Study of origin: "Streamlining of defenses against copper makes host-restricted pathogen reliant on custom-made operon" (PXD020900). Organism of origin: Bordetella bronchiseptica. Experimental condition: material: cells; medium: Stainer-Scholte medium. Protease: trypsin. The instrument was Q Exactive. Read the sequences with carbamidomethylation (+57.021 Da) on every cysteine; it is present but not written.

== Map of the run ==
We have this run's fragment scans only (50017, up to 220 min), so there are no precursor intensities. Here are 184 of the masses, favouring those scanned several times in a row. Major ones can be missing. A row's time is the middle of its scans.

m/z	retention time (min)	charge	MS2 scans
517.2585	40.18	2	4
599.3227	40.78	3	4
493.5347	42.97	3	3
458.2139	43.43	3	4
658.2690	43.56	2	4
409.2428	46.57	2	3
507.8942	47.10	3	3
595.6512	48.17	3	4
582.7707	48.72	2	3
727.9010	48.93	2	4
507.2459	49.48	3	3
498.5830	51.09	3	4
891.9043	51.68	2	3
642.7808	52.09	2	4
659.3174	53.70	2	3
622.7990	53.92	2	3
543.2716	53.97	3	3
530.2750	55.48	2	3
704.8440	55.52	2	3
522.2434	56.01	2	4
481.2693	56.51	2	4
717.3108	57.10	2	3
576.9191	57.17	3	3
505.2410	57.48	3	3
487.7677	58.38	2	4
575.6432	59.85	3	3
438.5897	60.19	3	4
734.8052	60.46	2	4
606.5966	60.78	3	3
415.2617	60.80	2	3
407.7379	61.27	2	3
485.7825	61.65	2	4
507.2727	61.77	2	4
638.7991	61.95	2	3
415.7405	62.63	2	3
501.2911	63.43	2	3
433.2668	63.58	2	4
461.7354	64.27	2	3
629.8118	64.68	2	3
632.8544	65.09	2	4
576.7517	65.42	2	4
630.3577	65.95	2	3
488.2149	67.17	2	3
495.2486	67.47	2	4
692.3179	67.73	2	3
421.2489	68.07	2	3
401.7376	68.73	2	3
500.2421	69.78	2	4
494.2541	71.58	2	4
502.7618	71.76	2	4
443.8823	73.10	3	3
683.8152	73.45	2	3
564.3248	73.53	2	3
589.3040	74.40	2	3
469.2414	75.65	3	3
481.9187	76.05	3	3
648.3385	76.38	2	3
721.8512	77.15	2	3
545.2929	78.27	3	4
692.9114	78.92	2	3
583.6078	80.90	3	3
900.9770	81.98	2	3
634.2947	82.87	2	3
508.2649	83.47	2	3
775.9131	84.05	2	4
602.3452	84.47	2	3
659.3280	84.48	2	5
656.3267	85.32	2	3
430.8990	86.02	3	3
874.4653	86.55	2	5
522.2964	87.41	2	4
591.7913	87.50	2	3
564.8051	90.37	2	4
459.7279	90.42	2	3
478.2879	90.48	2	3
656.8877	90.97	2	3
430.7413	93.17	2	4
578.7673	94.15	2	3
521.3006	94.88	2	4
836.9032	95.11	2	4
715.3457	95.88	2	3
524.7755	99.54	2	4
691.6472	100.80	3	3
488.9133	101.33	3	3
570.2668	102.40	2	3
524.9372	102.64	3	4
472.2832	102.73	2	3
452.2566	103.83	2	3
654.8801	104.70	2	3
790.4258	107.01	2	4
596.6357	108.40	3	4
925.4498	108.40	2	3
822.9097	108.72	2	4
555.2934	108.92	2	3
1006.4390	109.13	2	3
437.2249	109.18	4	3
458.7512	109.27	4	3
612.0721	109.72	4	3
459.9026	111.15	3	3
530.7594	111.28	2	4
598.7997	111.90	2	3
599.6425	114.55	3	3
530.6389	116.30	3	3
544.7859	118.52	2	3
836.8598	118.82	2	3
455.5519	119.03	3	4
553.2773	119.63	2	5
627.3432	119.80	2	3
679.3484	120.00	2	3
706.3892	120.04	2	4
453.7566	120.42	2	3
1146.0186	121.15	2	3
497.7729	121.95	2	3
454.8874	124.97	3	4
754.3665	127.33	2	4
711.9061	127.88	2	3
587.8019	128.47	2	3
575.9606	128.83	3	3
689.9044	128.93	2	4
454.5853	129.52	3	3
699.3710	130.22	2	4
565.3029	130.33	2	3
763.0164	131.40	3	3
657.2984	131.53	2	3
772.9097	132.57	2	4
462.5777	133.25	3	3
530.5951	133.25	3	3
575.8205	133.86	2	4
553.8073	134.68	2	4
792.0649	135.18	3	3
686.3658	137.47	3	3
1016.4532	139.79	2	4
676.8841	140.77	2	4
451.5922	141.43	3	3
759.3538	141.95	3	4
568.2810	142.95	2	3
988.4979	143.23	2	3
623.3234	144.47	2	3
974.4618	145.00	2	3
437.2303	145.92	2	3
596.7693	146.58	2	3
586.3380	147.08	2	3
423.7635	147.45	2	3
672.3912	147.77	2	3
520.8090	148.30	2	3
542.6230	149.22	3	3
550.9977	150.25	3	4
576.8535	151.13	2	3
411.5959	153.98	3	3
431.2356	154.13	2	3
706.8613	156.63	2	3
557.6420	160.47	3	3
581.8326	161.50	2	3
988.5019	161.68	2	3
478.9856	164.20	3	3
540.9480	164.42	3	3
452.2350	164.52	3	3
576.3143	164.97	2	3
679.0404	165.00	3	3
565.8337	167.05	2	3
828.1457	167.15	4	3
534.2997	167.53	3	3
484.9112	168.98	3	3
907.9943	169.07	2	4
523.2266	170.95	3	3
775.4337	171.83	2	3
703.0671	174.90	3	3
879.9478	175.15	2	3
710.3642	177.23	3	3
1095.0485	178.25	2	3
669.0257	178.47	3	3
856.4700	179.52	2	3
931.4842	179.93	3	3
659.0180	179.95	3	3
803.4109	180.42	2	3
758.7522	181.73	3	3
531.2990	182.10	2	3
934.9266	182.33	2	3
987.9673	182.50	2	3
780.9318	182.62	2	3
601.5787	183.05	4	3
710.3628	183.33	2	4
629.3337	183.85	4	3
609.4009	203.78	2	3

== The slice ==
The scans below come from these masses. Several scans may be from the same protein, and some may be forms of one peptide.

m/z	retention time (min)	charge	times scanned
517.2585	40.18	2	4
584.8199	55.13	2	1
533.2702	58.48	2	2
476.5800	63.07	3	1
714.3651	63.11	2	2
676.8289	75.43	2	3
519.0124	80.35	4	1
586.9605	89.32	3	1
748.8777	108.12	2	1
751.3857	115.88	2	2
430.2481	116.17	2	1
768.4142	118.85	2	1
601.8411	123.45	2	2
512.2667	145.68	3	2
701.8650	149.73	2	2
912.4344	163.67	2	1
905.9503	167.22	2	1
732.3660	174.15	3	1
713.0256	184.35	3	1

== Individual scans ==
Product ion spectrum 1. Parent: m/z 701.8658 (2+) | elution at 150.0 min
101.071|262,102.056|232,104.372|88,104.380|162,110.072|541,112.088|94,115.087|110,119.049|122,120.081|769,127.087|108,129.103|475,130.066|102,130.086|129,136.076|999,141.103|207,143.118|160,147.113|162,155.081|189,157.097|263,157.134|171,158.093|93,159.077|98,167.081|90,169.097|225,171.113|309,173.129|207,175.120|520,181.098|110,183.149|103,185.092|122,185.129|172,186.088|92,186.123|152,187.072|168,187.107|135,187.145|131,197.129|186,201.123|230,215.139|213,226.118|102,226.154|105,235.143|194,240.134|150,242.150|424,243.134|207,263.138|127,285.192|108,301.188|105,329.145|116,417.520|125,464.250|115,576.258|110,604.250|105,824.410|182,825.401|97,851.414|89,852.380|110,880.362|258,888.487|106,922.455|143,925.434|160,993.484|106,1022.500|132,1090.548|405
Top hit: IGAAPAAGQAFSWR - 0.99
Source protein: Acetyl-CoA carboxylase, biotin carboxylase subunit (L490_4780, A0ABR4RFS4)
Peak annotations: 120.081 -> imm(F), 175.120 -> y(1), 242.150 -> b(3), 1090.548 -> y(10), 171.113 -> b(2), 101.071 -> imm(Q), 143.118 -> a(2), 240.134 -> int AAP, 922.455 -> y(8), 993.484 -> y(9), 112.088 -> imm(R-17), 158.093 -> y(1)-17, 851.414 -> y(7)

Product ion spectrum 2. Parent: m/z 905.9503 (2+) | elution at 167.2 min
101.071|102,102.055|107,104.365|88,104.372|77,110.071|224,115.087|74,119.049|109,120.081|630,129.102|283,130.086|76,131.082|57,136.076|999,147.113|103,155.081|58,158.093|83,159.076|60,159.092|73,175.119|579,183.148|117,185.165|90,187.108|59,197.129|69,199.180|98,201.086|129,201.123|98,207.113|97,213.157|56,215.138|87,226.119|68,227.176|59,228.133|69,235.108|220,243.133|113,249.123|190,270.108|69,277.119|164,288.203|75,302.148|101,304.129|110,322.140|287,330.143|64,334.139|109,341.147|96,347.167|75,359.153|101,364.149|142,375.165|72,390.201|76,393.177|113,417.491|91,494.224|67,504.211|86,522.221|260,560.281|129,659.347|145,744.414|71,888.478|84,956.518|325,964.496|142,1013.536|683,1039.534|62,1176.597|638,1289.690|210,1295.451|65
Top hit: SAYAEIYGPTVVGGVGDR - 0.99
Source protein: Urease subunit alpha (ureC, O08400)
Peak annotations: 136.076 -> imm(Y), 1013.536 -> y(11), 1176.597 -> y(12), 175.119 -> y(1), 956.518 -> y(10), 322.140 -> b(3), 522.221 -> b(5), 235.108 -> int AY, 1289.690 -> y(13), 659.347 -> y(7), 364.149 -> int YAE, 560.281 -> y(6), 201.086 -> int AE, 243.133 -> int EI, 393.177 -> b(4), 304.129 -> b(3)-18, 102.055 -> imm(E), 201.123 -> int TV, 207.113 -> int AY-28, 215.138 -> int EI-28, 504.211 -> b(5)-18, 158.093 -> y(1)-17, 347.167 -> y(3), 375.165 -> b(4)-18, 494.224 -> a(5), 330.143 -> y(3)-17, 159.076 -> b(2), 155.081 -> int GP, 131.082 -> a(2)

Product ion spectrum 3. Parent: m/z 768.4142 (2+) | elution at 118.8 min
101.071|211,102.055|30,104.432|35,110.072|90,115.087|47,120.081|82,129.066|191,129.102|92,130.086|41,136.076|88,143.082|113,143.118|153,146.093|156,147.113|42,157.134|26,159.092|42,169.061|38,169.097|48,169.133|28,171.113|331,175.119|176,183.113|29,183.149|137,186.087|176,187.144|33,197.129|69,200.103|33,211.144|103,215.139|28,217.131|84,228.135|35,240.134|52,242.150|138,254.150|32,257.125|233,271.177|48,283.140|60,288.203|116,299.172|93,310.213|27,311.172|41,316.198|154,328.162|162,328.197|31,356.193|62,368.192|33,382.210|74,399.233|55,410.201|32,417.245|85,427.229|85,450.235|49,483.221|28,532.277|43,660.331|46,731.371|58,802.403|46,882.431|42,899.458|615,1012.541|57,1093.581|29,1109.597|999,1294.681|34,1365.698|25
Top hit: VAAGQPLPAAQDELR - 0.99
Source protein: Acetyl-CoA carboxylase, biotin carboxylase subunit (L490_4780, A0ABR4RFS4)
Peak annotations: 1109.597 -> y(10), 899.458 -> y(8), 171.113 -> b(2), 257.125 -> int AGQ, 101.071 -> imm(Q), 129.066 -> int AG, 186.087 -> int GQ, 175.119 -> y(1), 328.162 -> int AAGQ, 143.118 -> a(2), 242.150 -> b(3), 183.149 -> int PL-28, 288.203 -> y(2), 143.082 -> int AA, 211.144 -> int PL, 299.172 -> b(4), 417.245 -> y(3), 427.229 -> b(5), 283.140 -> int GQP, 731.371 -> y(6), 1012.541 -> y(9), 399.233 -> y(3)-18, 240.134 -> int PAA, 450.235 -> y(8)^2, 271.177 -> y(2)-17, 169.097 -> int PA, 115.087 -> int AA-28, 802.403 -> y(7), 660.331 -> y(5), 532.277 -> y(4), 882.431 -> y(8)-17, 1294.681 -> y(12), 200.103 -> int AQ, 368.192 -> int PAAQ, 410.201 -> b(5)-17, 102.055 -> imm(E), 483.221 -> int PAAQD, 1365.698 -> y(13)

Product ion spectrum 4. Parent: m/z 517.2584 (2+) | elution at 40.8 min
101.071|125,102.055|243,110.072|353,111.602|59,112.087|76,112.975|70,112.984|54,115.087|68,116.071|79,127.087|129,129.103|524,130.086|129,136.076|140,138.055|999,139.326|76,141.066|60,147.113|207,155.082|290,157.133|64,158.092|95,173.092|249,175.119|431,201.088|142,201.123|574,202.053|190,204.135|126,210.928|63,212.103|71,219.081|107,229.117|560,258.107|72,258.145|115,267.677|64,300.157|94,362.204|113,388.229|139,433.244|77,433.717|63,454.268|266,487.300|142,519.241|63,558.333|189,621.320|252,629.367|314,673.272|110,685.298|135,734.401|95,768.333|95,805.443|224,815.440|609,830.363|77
Top hit: AM[+15.9949]GEAAVAAAR - 0.99
Source protein: Acetyl-CoA carboxylase, biotin carboxylase subunit (L490_4780, A0ABR4RFS4)
Peak annotations: 815.440 -> y(9), 175.119 -> y(1), 629.367 -> y(7), 155.082 -> b(2)-64, 102.055 -> imm(E), 558.333 -> y(6), 487.300 -> y(5), 388.229 -> y(4), 219.081 -> b(2), 158.092 -> y(1)-17, 112.087 -> imm(R-17), 258.107 -> int GEA, 212.103 -> b(3)-64
Likely interfering peptide: VEALSTASQK (2+, m/z 517.28): 147.113 -> y(1), 229.117 -> b(2), 300.157 -> b(3), 362.204 -> y(3), 433.244 -> y(4), 621.320 -> y(6), 734.401 -> y(7), 805.443 -> y(8)

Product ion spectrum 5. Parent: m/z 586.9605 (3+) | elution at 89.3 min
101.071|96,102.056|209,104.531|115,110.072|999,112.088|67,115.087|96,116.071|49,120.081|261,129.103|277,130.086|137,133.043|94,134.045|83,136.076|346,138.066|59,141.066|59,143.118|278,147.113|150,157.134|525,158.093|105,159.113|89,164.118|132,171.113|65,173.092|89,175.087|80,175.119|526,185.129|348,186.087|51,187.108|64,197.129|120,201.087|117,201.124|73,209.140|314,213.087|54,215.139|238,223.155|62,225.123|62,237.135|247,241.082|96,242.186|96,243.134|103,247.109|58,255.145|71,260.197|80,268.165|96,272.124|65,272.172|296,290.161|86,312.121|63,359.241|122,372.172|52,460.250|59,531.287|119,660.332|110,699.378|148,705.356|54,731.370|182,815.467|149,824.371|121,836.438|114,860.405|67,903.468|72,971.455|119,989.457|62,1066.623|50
Top hit: HVAACDVAVHIGGAEPR - 0.90
Source protein: Acetyl-CoA carboxylase, biotin carboxylase subunit (L490_4780, A0ABR4RFS4)
Peak annotations: 110.072 -> imm(H), 175.119 -> y(1), 209.140 -> a(2), 272.172 -> y(2), 237.135 -> b(2), 102.056 -> imm(E), 699.378 -> y(7), 824.371 -> b(8), 836.438 -> y(8), 158.093 -> y(1)-17, 133.043 -> imm(C(cam)), 290.161 -> b(3)-18, 255.145 -> y(2)-17, 112.088 -> imm(R-17), 186.087 -> int GGA

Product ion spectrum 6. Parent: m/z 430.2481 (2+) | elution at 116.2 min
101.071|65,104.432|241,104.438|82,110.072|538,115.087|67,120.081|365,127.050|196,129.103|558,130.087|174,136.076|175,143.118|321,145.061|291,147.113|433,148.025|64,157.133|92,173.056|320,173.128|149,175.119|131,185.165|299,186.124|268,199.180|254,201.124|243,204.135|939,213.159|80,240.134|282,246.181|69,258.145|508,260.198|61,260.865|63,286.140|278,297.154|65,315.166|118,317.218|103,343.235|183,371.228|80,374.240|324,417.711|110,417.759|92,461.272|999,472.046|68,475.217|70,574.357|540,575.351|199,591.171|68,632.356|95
Top hit: DGLISGIGK - 0.99
Source protein: Urease subunit alpha (ureC, O08400)
Peak annotations: 461.272 -> y(5), 204.135 -> y(2), 129.103 -> y(1)-18, 574.357 -> y(6), 258.145 -> a(3), 147.113 -> y(1), 374.240 -> y(4), 173.056 -> b(2), 145.061 -> a(2), 286.140 -> b(3), 186.124 -> y(2)-18, 201.124 -> int IS, 130.087 -> y(1)-17, 173.128 -> int IS-28, 315.166 -> int SGIG, 317.218 -> y(3), 371.228 -> int GLIS

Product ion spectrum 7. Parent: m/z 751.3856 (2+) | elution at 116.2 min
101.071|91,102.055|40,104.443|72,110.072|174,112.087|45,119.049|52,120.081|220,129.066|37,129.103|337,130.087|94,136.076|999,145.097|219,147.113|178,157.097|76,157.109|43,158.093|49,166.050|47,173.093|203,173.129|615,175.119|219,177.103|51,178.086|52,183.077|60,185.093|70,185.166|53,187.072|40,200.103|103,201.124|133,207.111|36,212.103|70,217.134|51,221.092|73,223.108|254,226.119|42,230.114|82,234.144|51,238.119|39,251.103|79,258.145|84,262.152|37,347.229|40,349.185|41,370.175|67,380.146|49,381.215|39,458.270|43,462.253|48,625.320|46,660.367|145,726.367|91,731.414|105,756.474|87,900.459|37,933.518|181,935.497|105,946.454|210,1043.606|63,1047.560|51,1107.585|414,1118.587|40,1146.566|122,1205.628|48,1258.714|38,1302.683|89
Top hit: AQPSANPQLSYGLR - 0.70; else none of these - 0.30
Source protein: Acetyl-CoA carboxylase, biotin carboxylase subunit (L490_4780, A0ABR4RFS4), if the peptide is right
Peak annotations: 136.076 -> imm(Y), 175.119 -> y(1), 933.518 -> y(8), 200.103 -> b(2), 101.071 -> imm(Q), 1302.683 -> y(12), 370.175 -> int PSAN, 183.077 -> b(2)-17, 1047.560 -> y(9), 158.093 -> y(1)-17, 1205.628 -> y(11), 112.087 -> imm(R-17), 157.109 -> y(1)-18

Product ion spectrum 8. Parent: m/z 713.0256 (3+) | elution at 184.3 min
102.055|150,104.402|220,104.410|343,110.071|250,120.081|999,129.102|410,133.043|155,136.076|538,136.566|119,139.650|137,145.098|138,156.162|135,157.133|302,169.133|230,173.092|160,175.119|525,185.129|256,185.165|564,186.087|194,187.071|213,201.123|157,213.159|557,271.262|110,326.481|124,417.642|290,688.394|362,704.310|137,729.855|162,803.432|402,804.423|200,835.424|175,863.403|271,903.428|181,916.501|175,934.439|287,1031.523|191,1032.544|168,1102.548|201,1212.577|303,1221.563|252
Top hit: LMRDEAFATADLDTGLIER - 0.90
Source protein: Acetyl-CoA carboxylase, biotin carboxylase subunit (L490_4780, A0ABR4RFS4)
Peak annotations: 120.081 -> imm(F), 175.119 -> y(1), 803.432 -> y(7), 688.394 -> y(6), 934.439 -> b(8), 863.403 -> b(7), 1221.563 -> b(11), 1102.548 -> y(10), 1031.523 -> y(9), 916.501 -> y(8), 201.123 -> b(3)^2, 102.055 -> imm(E)

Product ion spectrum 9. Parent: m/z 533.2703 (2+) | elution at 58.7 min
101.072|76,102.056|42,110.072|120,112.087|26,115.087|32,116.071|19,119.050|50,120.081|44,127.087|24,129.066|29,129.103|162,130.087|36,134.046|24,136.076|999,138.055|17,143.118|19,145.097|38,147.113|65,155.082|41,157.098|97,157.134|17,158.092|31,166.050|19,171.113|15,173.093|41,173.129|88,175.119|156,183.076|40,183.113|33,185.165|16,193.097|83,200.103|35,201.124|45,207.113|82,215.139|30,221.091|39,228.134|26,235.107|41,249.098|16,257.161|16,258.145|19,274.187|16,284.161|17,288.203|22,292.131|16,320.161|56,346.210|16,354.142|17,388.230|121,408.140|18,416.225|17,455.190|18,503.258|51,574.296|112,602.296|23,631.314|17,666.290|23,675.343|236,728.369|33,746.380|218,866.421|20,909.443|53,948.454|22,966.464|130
Top hit: VGGSLGFTDGR - 0.40; else none of these - 0.60
Source protein: Outer membrane autotransporter barrel domain protein (L490_2564, A0ABR4RET4), if the peptide is right
Peak annotations: 129.103 -> a(2), 175.119 -> y(1), 966.464 -> y(10), 157.098 -> b(2), 909.443 -> y(9), 120.081 -> imm(F), 158.092 -> y(1)-17, 112.087 -> imm(R-17), 948.454 -> y(10)-18

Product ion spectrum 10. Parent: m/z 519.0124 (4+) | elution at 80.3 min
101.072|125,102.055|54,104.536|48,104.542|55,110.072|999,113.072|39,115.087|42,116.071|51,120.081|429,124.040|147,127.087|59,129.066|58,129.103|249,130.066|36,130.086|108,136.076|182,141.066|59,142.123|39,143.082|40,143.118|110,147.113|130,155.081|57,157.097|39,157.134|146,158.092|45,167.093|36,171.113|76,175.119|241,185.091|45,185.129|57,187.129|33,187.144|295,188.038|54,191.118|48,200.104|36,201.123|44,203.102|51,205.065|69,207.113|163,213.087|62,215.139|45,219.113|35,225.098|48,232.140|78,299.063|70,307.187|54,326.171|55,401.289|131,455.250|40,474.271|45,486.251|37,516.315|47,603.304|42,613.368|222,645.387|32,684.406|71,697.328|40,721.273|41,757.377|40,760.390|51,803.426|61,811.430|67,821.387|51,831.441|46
Top hit: TIHSFHTEGAGGGHAPDIIR - 0.90
Source protein: Urease subunit alpha (ureC, O08400)
Peak annotations: 110.072 -> imm(H), 120.081 -> imm(F), 187.144 -> a(2), 175.119 -> y(1), 613.368 -> y(5), 401.289 -> y(3), 101.072 -> int GA-28, 684.406 -> y(6), 213.087 -> int PD, 129.066 -> int GA, 326.171 -> int PDI, 102.055 -> imm(E), 307.187 -> y(5)^2, 225.098 -> int HS, 516.315 -> y(4), 215.139 -> b(2), 158.092 -> y(1)-17, 185.091 -> int PD-28

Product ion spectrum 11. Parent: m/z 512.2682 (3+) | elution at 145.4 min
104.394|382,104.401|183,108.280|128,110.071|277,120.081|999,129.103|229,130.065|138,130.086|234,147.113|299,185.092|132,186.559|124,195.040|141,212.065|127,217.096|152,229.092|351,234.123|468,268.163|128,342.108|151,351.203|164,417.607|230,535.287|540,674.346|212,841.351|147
Top hit: KADELRQM[+15.9949]ADTLK - 0.60; else none of these - 0.40
Source protein: Cu(I)-responsive transcriptional regulator (cueR, A0ABR4RB90), if the peptide is right
Peak annotations: 147.113 -> y(1), 130.086 -> y(1)-17, 129.103 -> y(1)-18

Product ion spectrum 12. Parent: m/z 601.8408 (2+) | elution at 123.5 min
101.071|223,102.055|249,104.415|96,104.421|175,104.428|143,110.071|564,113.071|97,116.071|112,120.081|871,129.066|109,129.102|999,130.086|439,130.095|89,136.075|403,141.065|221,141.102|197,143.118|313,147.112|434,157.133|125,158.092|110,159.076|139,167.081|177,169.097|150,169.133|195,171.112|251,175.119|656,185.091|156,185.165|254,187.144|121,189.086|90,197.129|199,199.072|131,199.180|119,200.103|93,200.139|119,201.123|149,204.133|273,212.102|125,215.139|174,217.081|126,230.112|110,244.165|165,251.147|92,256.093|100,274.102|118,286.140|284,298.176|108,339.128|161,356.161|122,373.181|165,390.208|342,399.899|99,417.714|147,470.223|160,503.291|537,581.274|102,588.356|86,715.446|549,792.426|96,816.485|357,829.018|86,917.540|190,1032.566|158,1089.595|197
Top hit: LGDTTLVLSQR - 0.99
Source protein: Phenylacetate-CoA oxygenase, PaaI subunit (paaI, A0ABR4RAG1)
Peak annotations: 175.119 -> y(1), 715.446 -> y(6), 503.291 -> y(4), 816.485 -> y(7), 390.208 -> y(3), 143.118 -> a(2), 286.140 -> b(3), 171.112 -> b(2), 101.071 -> imm(Q), 1089.595 -> y(10), 917.540 -> y(8), 373.181 -> y(3)-17, 470.223 -> b(5)-18, 1032.566 -> y(9), 274.102 -> int GDT, 158.092 -> y(1)-17, 256.093 -> int GDT-18

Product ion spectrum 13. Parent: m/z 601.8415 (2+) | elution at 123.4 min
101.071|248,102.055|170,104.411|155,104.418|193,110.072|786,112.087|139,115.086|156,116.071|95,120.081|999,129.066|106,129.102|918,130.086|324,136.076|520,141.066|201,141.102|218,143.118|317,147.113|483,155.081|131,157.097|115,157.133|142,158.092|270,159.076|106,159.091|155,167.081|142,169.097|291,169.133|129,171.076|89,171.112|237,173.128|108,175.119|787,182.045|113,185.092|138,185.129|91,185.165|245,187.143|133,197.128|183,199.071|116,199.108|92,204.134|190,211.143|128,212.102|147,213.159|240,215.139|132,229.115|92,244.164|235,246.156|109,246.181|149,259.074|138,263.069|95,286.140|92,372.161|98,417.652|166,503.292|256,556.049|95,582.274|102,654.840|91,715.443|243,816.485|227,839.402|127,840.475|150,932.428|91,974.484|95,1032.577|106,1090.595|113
Same precursor as scan 12 and at about the same time. Recurring here: that scan's b(2), b(3), y(1), y(4), y(6), y(7) and y(9).
Top hit: LGDTTLVLSQR - 0.99
Source protein: Phenylacetate-CoA oxygenase, PaaI subunit (paaI, A0ABR4RAG1)
Peak annotations: 175.119 -> y(1), 143.118 -> a(2), 158.092 -> y(1)-17, 503.292 -> y(4), 101.071 -> imm(Q), 715.443 -> y(6), 171.112 -> b(2), 816.485 -> y(7), 112.087 -> imm(R-17), 1032.577 -> y(9), 286.140 -> b(3)

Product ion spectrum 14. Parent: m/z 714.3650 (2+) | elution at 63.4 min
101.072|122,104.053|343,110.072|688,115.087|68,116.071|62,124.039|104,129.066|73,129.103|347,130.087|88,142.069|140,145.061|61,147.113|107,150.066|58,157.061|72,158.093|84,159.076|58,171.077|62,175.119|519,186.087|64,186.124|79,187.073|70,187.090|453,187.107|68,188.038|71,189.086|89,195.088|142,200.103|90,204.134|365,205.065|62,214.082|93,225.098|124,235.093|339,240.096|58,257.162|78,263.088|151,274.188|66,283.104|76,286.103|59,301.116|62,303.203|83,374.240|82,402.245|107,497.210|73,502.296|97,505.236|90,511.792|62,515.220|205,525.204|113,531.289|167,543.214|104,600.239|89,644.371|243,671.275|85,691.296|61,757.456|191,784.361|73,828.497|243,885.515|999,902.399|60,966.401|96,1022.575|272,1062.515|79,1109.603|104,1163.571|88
Top hit: GSSSSHGALLEQVR - 0.99
Source protein: Urease subunit alpha (ureC, O08400)
Peak annotations: 885.515 -> y(8), 110.072 -> imm(H), 175.119 -> y(1), 1022.575 -> y(9), 644.371 -> y(5), 828.497 -> y(7), 515.220 -> a(6), 757.456 -> y(6), 531.289 -> y(4), 195.088 -> int HG, 225.098 -> int SH, 101.072 -> imm(Q), 525.204 -> b(6)-18, 402.245 -> y(3), 1109.603 -> y(10), 543.214 -> b(6), 214.082 -> b(3)-18, 600.239 -> b(7), 671.275 -> b(8), 158.093 -> y(1)-17, 257.162 -> y(2)-17, 129.066 -> int GA, 784.361 -> b(9), 274.188 -> y(2), 511.792 -> y(9)^2, 301.116 -> b(4)-18, 145.061 -> b(2)

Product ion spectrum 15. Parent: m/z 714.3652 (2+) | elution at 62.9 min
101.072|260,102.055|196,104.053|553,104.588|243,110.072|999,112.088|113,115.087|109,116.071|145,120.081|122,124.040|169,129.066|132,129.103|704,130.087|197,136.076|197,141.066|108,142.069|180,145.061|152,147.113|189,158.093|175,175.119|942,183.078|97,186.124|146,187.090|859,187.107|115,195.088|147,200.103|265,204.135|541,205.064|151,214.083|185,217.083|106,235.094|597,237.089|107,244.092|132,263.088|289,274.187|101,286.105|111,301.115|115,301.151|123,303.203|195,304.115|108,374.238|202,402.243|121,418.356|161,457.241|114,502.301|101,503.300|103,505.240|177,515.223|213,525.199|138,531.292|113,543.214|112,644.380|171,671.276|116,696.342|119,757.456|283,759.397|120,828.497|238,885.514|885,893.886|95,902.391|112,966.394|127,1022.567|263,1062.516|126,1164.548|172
The same precursor as scan 14. Recurring here: scan 14's y(2), y(3), y(4), y(5), y(6), y(7), y(8) and y(9).
Top hit: GSSSSHGALLEQVR - 0.99
Source protein: Urease subunit alpha (ureC, O08400)
Peak annotations: 110.072 -> imm(H), 175.119 -> y(1), 885.514 -> y(8), 757.456 -> y(6), 1022.567 -> y(9), 101.072 -> imm(Q), 828.497 -> y(7), 515.223 -> a(6), 102.055 -> imm(E), 214.083 -> b(3)-18, 158.093 -> y(1)-17, 644.380 -> y(5), 145.061 -> b(2), 525.199 -> b(6)-18, 402.243 -> y(3), 671.276 -> b(8), 301.115 -> b(4)-18, 531.292 -> y(4), 112.088 -> imm(R-17), 543.214 -> b(6), 274.187 -> y(2)

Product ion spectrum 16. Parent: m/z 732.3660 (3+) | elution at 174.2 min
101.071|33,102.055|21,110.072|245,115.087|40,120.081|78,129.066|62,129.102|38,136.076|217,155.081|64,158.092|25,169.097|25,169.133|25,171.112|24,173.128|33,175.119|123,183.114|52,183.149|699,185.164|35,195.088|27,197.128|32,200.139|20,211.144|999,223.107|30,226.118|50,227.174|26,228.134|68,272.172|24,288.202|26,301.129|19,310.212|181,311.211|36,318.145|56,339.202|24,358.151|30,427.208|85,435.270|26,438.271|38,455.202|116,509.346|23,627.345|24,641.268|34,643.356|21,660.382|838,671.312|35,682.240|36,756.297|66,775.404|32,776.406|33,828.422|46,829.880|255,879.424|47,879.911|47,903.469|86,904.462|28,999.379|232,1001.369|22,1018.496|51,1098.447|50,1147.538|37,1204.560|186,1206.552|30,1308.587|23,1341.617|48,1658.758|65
Top hit: AGVPLVPGYHGEDQDPQFLR - 0.99
Source protein: Acetyl-CoA carboxylase, biotin carboxylase subunit (L490_4780, A0ABR4RFS4)
Peak annotations: 211.144 -> int PL, 660.382 -> y(5), 183.149 -> int PL-28, 829.880 -> y(14)^2, 110.072 -> imm(H), 136.076 -> imm(Y), 1204.560 -> y(10), 310.212 -> int VPL, 175.119 -> y(1), 455.202 -> int PGYH, 903.469 -> y(7), 120.081 -> imm(F), 228.134 -> b(3), 1658.758 -> y(14), 155.081 -> int PG, 129.066 -> b(2), 318.145 -> int PGY, 1018.496 -> y(8), 226.118 -> int PQ, 1341.617 -> y(11), 879.424 -> y(15)^2, 438.271 -> b(5), 1147.538 -> y(9), 671.312 -> y(11)^2, 641.268 -> int PGYHGE, 101.071 -> a(2), 197.128 -> int VP, 775.404 -> y(6), 358.151 -> int GYH, 195.088 -> int HG, 435.270 -> y(3), 288.202 -> y(2), 169.133 -> int VP-28, 158.092 -> y(1)-17, 102.055 -> imm(E), 643.356 -> y(5)-17, 200.139 -> a(3), 301.129 -> int YH

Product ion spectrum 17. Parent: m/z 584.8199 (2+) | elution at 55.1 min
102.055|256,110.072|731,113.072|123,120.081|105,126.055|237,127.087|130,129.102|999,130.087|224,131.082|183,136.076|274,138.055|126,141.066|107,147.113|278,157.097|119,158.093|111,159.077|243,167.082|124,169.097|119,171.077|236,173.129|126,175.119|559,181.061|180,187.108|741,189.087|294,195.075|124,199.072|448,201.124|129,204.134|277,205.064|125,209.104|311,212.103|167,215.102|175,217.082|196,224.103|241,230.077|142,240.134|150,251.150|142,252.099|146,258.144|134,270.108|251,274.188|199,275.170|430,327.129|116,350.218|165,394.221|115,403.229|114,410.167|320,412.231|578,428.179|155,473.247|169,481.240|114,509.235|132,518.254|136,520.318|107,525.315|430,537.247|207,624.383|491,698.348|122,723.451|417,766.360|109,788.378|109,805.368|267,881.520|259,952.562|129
Top hit: ESAGTVVLHAGK - 0.99
Source protein: Acetyl-CoA carboxylase, biotin carboxylase subunit (L490_4780, A0ABR4RFS4)
Peak annotations: 129.102 -> y(1)-18, 187.108 -> y(2)-17, 110.072 -> imm(H), 412.231 -> y(4), 624.383 -> y(6), 199.072 -> b(2)-18, 275.170 -> y(3), 525.315 -> y(5), 723.451 -> y(7), 209.104 -> int HA, 189.087 -> a(2), 147.113 -> y(1), 204.134 -> y(2), 881.520 -> y(9), 102.055 -> a(1), 270.108 -> b(3)-18, 159.077 -> int SA, 130.087 -> y(1)-17, 217.082 -> b(2), 131.082 -> int SA-28, 350.218 -> int VLH, 428.179 -> b(5)-18, 251.150 -> int LH, 258.144 -> y(3)-17, 201.124 -> int TV, 952.562 -> y(10), 173.129 -> int TV-28, 327.129 -> b(4)-18, 394.221 -> y(4)-18, 141.066 -> int SA-18

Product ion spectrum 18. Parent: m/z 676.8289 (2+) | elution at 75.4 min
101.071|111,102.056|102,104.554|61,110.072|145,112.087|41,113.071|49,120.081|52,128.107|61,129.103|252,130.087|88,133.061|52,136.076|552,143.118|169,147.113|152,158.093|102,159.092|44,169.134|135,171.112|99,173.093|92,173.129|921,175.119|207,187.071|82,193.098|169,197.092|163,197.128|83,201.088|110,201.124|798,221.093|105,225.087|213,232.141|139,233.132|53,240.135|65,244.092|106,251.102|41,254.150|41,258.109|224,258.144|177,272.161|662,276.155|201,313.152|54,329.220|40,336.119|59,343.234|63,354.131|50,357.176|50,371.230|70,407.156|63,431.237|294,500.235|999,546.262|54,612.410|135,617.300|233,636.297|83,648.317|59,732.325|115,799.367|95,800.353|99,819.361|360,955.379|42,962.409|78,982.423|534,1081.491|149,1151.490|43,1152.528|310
Top hit: TVAVYSDADANAR - 0.99
Source protein: Acetyl-CoA carboxylase, biotin carboxylase subunit (L490_4780, A0ABR4RFS4)
Peak annotations: 173.129 -> a(2), 201.124 -> b(2), 272.161 -> b(3), 136.076 -> imm(Y), 982.423 -> y(9), 819.361 -> y(8), 1152.528 -> y(11), 431.237 -> y(4), 617.300 -> y(6), 258.109 -> int ADA, 175.119 -> y(1), 143.118 -> int VA-28, 1081.491 -> y(10), 732.325 -> y(7), 158.093 -> y(1)-17, 171.112 -> int VA, 187.071 -> int DA, 371.230 -> b(4), 343.234 -> a(4), 546.262 -> y(5), 112.087 -> imm(R-17), 254.150 -> b(3)-18, 251.102 -> int YS

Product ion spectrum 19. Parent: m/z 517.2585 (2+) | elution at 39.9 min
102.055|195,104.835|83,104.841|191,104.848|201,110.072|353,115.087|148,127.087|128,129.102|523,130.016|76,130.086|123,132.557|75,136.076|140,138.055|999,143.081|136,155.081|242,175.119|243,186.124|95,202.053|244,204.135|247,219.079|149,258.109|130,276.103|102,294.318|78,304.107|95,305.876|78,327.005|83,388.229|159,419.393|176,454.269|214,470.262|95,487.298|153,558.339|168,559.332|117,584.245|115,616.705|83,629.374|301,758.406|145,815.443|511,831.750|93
Same precursor as scan 4. Shared peaks include scan 4's b(2), y(1), y(4), y(5), y(6), y(7) and y(9).
Top hit: AM[+15.9949]GEAAVAAAR - 0.99
Source protein: Acetyl-CoA carboxylase, biotin carboxylase subunit (L490_4780, A0ABR4RFS4)
Peak annotations: 815.443 -> y(9), 629.374 -> y(7), 175.119 -> y(1), 155.081 -> b(2)-64, 102.055 -> imm(E), 558.339 -> y(6), 388.229 -> y(4), 487.298 -> y(5), 219.079 -> b(2), 758.406 -> y(8), 258.109 -> int GEA, 276.103 -> b(3)

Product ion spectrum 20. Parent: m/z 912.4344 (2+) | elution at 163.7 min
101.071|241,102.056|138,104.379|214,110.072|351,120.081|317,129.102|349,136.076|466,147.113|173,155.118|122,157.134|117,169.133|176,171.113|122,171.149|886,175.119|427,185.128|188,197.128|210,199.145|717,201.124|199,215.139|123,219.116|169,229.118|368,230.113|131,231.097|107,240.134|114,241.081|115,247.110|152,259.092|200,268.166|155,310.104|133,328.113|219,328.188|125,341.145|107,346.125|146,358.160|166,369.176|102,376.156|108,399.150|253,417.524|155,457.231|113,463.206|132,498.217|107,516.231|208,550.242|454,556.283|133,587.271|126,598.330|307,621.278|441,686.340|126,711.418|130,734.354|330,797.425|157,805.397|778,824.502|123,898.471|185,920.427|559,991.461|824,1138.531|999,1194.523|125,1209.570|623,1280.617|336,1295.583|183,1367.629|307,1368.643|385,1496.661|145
Top hit: VVEESAAFADALASCQR - 0.99
Source protein: Acetyl-CoA carboxylase, biotin carboxylase subunit (L490_4780, A0ABR4RFS4)
Peak annotations: 1138.531 -> y(10), 171.149 -> a(2), 991.461 -> y(9), 805.397 -> y(7), 199.145 -> b(2), 1209.570 -> y(11), 920.427 -> y(8), 550.242 -> y(4), 621.278 -> y(5), 175.119 -> y(1), 1368.643 -> y(13)+i, 229.118 -> int VE, 1280.617 -> y(12), 734.354 -> y(6), 120.081 -> imm(F), 1367.629 -> y(13), 101.071 -> imm(Q), 328.113 -> int EES-18, 259.092 -> int EE, 201.124 -> int VE-28, 185.128 -> int AL, 358.160 -> int VEE, 346.125 -> int EES, 1496.661 -> y(14), 102.056 -> imm(E), 463.206 -> y(3), 230.113 -> int SAA, 686.340 -> b(7), 328.188 -> b(3), 157.134 -> int AL-28, 241.081 -> int EE-18, 457.231 -> b(4), 231.097 -> int EE-28

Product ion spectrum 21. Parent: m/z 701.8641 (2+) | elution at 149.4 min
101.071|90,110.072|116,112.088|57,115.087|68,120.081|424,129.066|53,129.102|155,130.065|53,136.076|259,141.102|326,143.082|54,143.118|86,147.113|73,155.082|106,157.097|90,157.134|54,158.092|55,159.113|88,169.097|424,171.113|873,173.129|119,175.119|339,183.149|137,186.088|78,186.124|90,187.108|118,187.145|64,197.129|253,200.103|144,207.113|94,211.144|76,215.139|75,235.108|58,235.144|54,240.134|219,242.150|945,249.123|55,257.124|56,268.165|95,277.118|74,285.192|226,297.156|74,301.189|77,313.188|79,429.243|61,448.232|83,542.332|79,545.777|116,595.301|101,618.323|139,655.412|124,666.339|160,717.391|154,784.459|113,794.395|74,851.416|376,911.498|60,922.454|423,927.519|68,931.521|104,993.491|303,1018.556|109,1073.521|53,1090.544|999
The same precursor as scan 1. Recurring here: that scan's b(2), b(3), y(1), y(7), y(8), y(9) and y(10).
Top hit: IGAAPAAGQAFSWR - 0.99
Source protein: Acetyl-CoA carboxylase, biotin carboxylase subunit (L490_4780, A0ABR4RFS4)
Peak annotations: 1090.544 -> y(10), 242.150 -> b(3), 171.113 -> b(2), 169.097 -> int AP, 120.081 -> imm(F), 922.454 -> y(8), 851.416 -> y(7), 175.119 -> y(1), 141.102 -> int AP-28, 993.491 -> y(9), 285.192 -> a(4), 240.134 -> int AAP, 666.339 -> y(5), 200.103 -> int QA, 545.777 -> y(10)^2, 595.301 -> y(4), 207.113 -> int FS-28, 101.071 -> imm(Q), 143.118 -> a(2), 448.232 -> y(3), 313.188 -> b(4), 186.088 -> int GQ, 297.156 -> int GAAP, 794.395 -> y(6), 115.087 -> int AA-28, 235.108 -> int FS, 112.088 -> imm(R-17), 257.124 -> int AGQ, 158.092 -> y(1)-17, 143.082 -> int AA, 129.066 -> int GA, 1073.521 -> y(10)-17

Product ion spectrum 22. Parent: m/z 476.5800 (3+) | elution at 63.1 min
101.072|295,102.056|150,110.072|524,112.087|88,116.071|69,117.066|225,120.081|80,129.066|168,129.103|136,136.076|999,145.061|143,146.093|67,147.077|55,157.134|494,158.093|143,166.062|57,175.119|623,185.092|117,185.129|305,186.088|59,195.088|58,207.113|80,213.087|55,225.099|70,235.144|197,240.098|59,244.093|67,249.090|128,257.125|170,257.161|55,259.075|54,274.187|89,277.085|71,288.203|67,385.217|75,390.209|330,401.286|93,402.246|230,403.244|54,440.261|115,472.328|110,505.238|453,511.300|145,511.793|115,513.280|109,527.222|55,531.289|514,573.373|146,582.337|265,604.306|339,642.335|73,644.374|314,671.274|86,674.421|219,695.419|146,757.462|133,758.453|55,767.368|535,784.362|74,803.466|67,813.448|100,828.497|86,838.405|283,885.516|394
The same neutral mass as scan 15, at another charge and at about the same time. Recurring here: scan 15's y(1), y(2), y(3), y(4), y(5), y(6), y(7) and y(8).
Top hit: GSSSSHGALLEQVR - 0.99
Source protein: Urease subunit alpha (ureC, O08400)
Peak annotations: 175.119 -> y(1), 110.072 -> imm(H), 531.289 -> y(4), 885.516 -> y(8), 644.374 -> y(5), 101.072 -> imm(Q), 402.246 -> y(3), 117.066 -> a(2), 102.056 -> imm(E), 145.061 -> b(2), 158.093 -> y(1)-17, 757.462 -> y(6), 511.793 -> y(9)^2, 513.280 -> y(4)-18, 274.187 -> y(2), 112.087 -> imm(R-17), 671.274 -> b(8), 828.497 -> y(7), 385.217 -> y(3)-17, 784.362 -> b(9), 642.335 -> y(12)^2, 257.161 -> y(2)-17
Likely interfering peptide: M[+15.9949]ETTAIIR (2+, m/z 475.75): 277.085 -> b(2), 288.203 -> y(2), 401.286 -> y(3), 472.328 -> y(4), 573.373 -> y(5), 674.421 -> y(6), 803.466 -> y(7)

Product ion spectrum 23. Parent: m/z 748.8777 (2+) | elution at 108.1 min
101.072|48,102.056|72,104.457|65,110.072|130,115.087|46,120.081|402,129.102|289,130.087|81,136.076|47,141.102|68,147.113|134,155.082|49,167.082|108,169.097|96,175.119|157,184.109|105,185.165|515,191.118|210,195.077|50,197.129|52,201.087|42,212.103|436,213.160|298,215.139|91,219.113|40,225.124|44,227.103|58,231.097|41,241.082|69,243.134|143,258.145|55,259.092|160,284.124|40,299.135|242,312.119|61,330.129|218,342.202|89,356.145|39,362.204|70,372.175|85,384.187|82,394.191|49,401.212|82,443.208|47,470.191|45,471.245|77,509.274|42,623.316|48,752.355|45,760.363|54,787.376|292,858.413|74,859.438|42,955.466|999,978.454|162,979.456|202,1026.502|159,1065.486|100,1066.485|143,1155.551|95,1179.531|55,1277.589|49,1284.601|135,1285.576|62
Top hit: VIEEAPAPGMTPER - 0.99
Source protein: Acetyl-CoA carboxylase, biotin carboxylase subunit (L490_4780, A0ABR4RFS4)
Peak annotations: 955.466 -> y(9), 185.165 -> a(2), 213.160 -> b(2), 787.376 -> y(7), 330.129 -> int EEA, 1026.502 -> y(10), 175.119 -> y(1), 1155.551 -> y(11), 342.202 -> b(3), 372.175 -> int IEE, 401.212 -> y(3), 384.187 -> y(3)-17, 471.245 -> b(4), 858.413 -> y(8), 102.056 -> imm(E), 312.119 -> int EEA-18, 394.191 -> y(7)^2
Likely interfering peptide: AFPNSPEENFSQK (2+, m/z 747.85): 147.113 -> y(1), 219.113 -> b(2), 362.204 -> y(3), 509.274 -> y(4), 623.316 -> y(5), 752.355 -> y(6), 978.454 -> y(8), 1065.486 -> y(9), 1179.531 -> y(10)

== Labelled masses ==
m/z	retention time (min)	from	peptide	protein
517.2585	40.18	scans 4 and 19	AM[+15.9949]GEAAVAAAR	Acetyl-CoA carboxylase, biotin carboxylase subunit (A0ABR4RFS4)
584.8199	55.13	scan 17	ESAGTVVLHAGK	Acetyl-CoA carboxylase, biotin carboxylase subunit (A0ABR4RFS4)
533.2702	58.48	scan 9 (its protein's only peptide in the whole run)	VGGSLGFTDGR (only a guess)	Outer membrane autotransporter barrel domain protein (A0ABR4RET4), if the peptide is right (rests on one peptide)
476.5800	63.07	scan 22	GSSSSHGALLEQVR	ureC
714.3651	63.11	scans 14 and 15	GSSSSHGALLEQVR	ureC
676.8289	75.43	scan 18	TVAVYSDADANAR	Acetyl-CoA carboxylase, biotin carboxylase subunit (A0ABR4RFS4)
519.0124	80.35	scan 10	TIHSFHTEGAGGGHAPDIIR	ureC
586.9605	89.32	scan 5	HVAACDVAVHIGGAEPR	Acetyl-CoA carboxylase, biotin carboxylase subunit (A0ABR4RFS4)
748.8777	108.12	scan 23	VIEEAPAPGMTPER	Acetyl-CoA carboxylase, biotin carboxylase subunit (A0ABR4RFS4)
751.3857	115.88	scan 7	AQPSANPQLSYGLR (uncertain)	Acetyl-CoA carboxylase, biotin carboxylase subunit (A0ABR4RFS4), if the peptide is right
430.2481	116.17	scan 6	DGLISGIGK	ureC
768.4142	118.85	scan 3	VAAGQPLPAAQDELR	Acetyl-CoA carboxylase, biotin carboxylase subunit (A0ABR4RFS4)
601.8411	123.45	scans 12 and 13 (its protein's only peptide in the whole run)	LGDTTLVLSQR	paaI (rests on one peptide)
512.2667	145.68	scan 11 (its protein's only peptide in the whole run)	KADELRQM[+15.9949]ADTLK (uncertain)	cueR, if the peptide is right (rests on one peptide)
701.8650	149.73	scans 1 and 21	IGAAPAAGQAFSWR	Acetyl-CoA carboxylase, biotin carboxylase subunit (A0ABR4RFS4)
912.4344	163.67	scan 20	VVEESAAFADALASCQR	Acetyl-CoA carboxylase, biotin carboxylase subunit (A0ABR4RFS4)
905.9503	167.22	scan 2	SAYAEIYGPTVVGGVGDR	ureC
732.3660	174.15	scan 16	AGVPLVPGYHGEDQDPQFLR	Acetyl-CoA carboxylase, biotin carboxylase subunit (A0ABR4RFS4)
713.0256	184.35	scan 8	LMRDEAFATADLDTGLIER	Acetyl-CoA carboxylase, biotin carboxylase subunit (A0ABR4RFS4)

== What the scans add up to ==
- Scans 1, 3, 4, 5, 8, 16, 17, 18, 19, 20, 21 and 23: 10 peptides of Acetyl-CoA carboxylase, biotin carboxylase subunit (L490_4780, A0ABR4RFS4). These scans cover residues 28-57, 126-145, 170-186, 238-251, 254-264, 315-329, 430-448, 530-543 and 564-575 of its 673 residues. Scan 7 may belong here too.
- Scans 2, 6, 10, 14, 15 and 22: 4 peptides of Urease subunit alpha (ureC, O08400). These scans cover residues 7-24, 95-103, 202-215 and 272-291 of its 571 residues.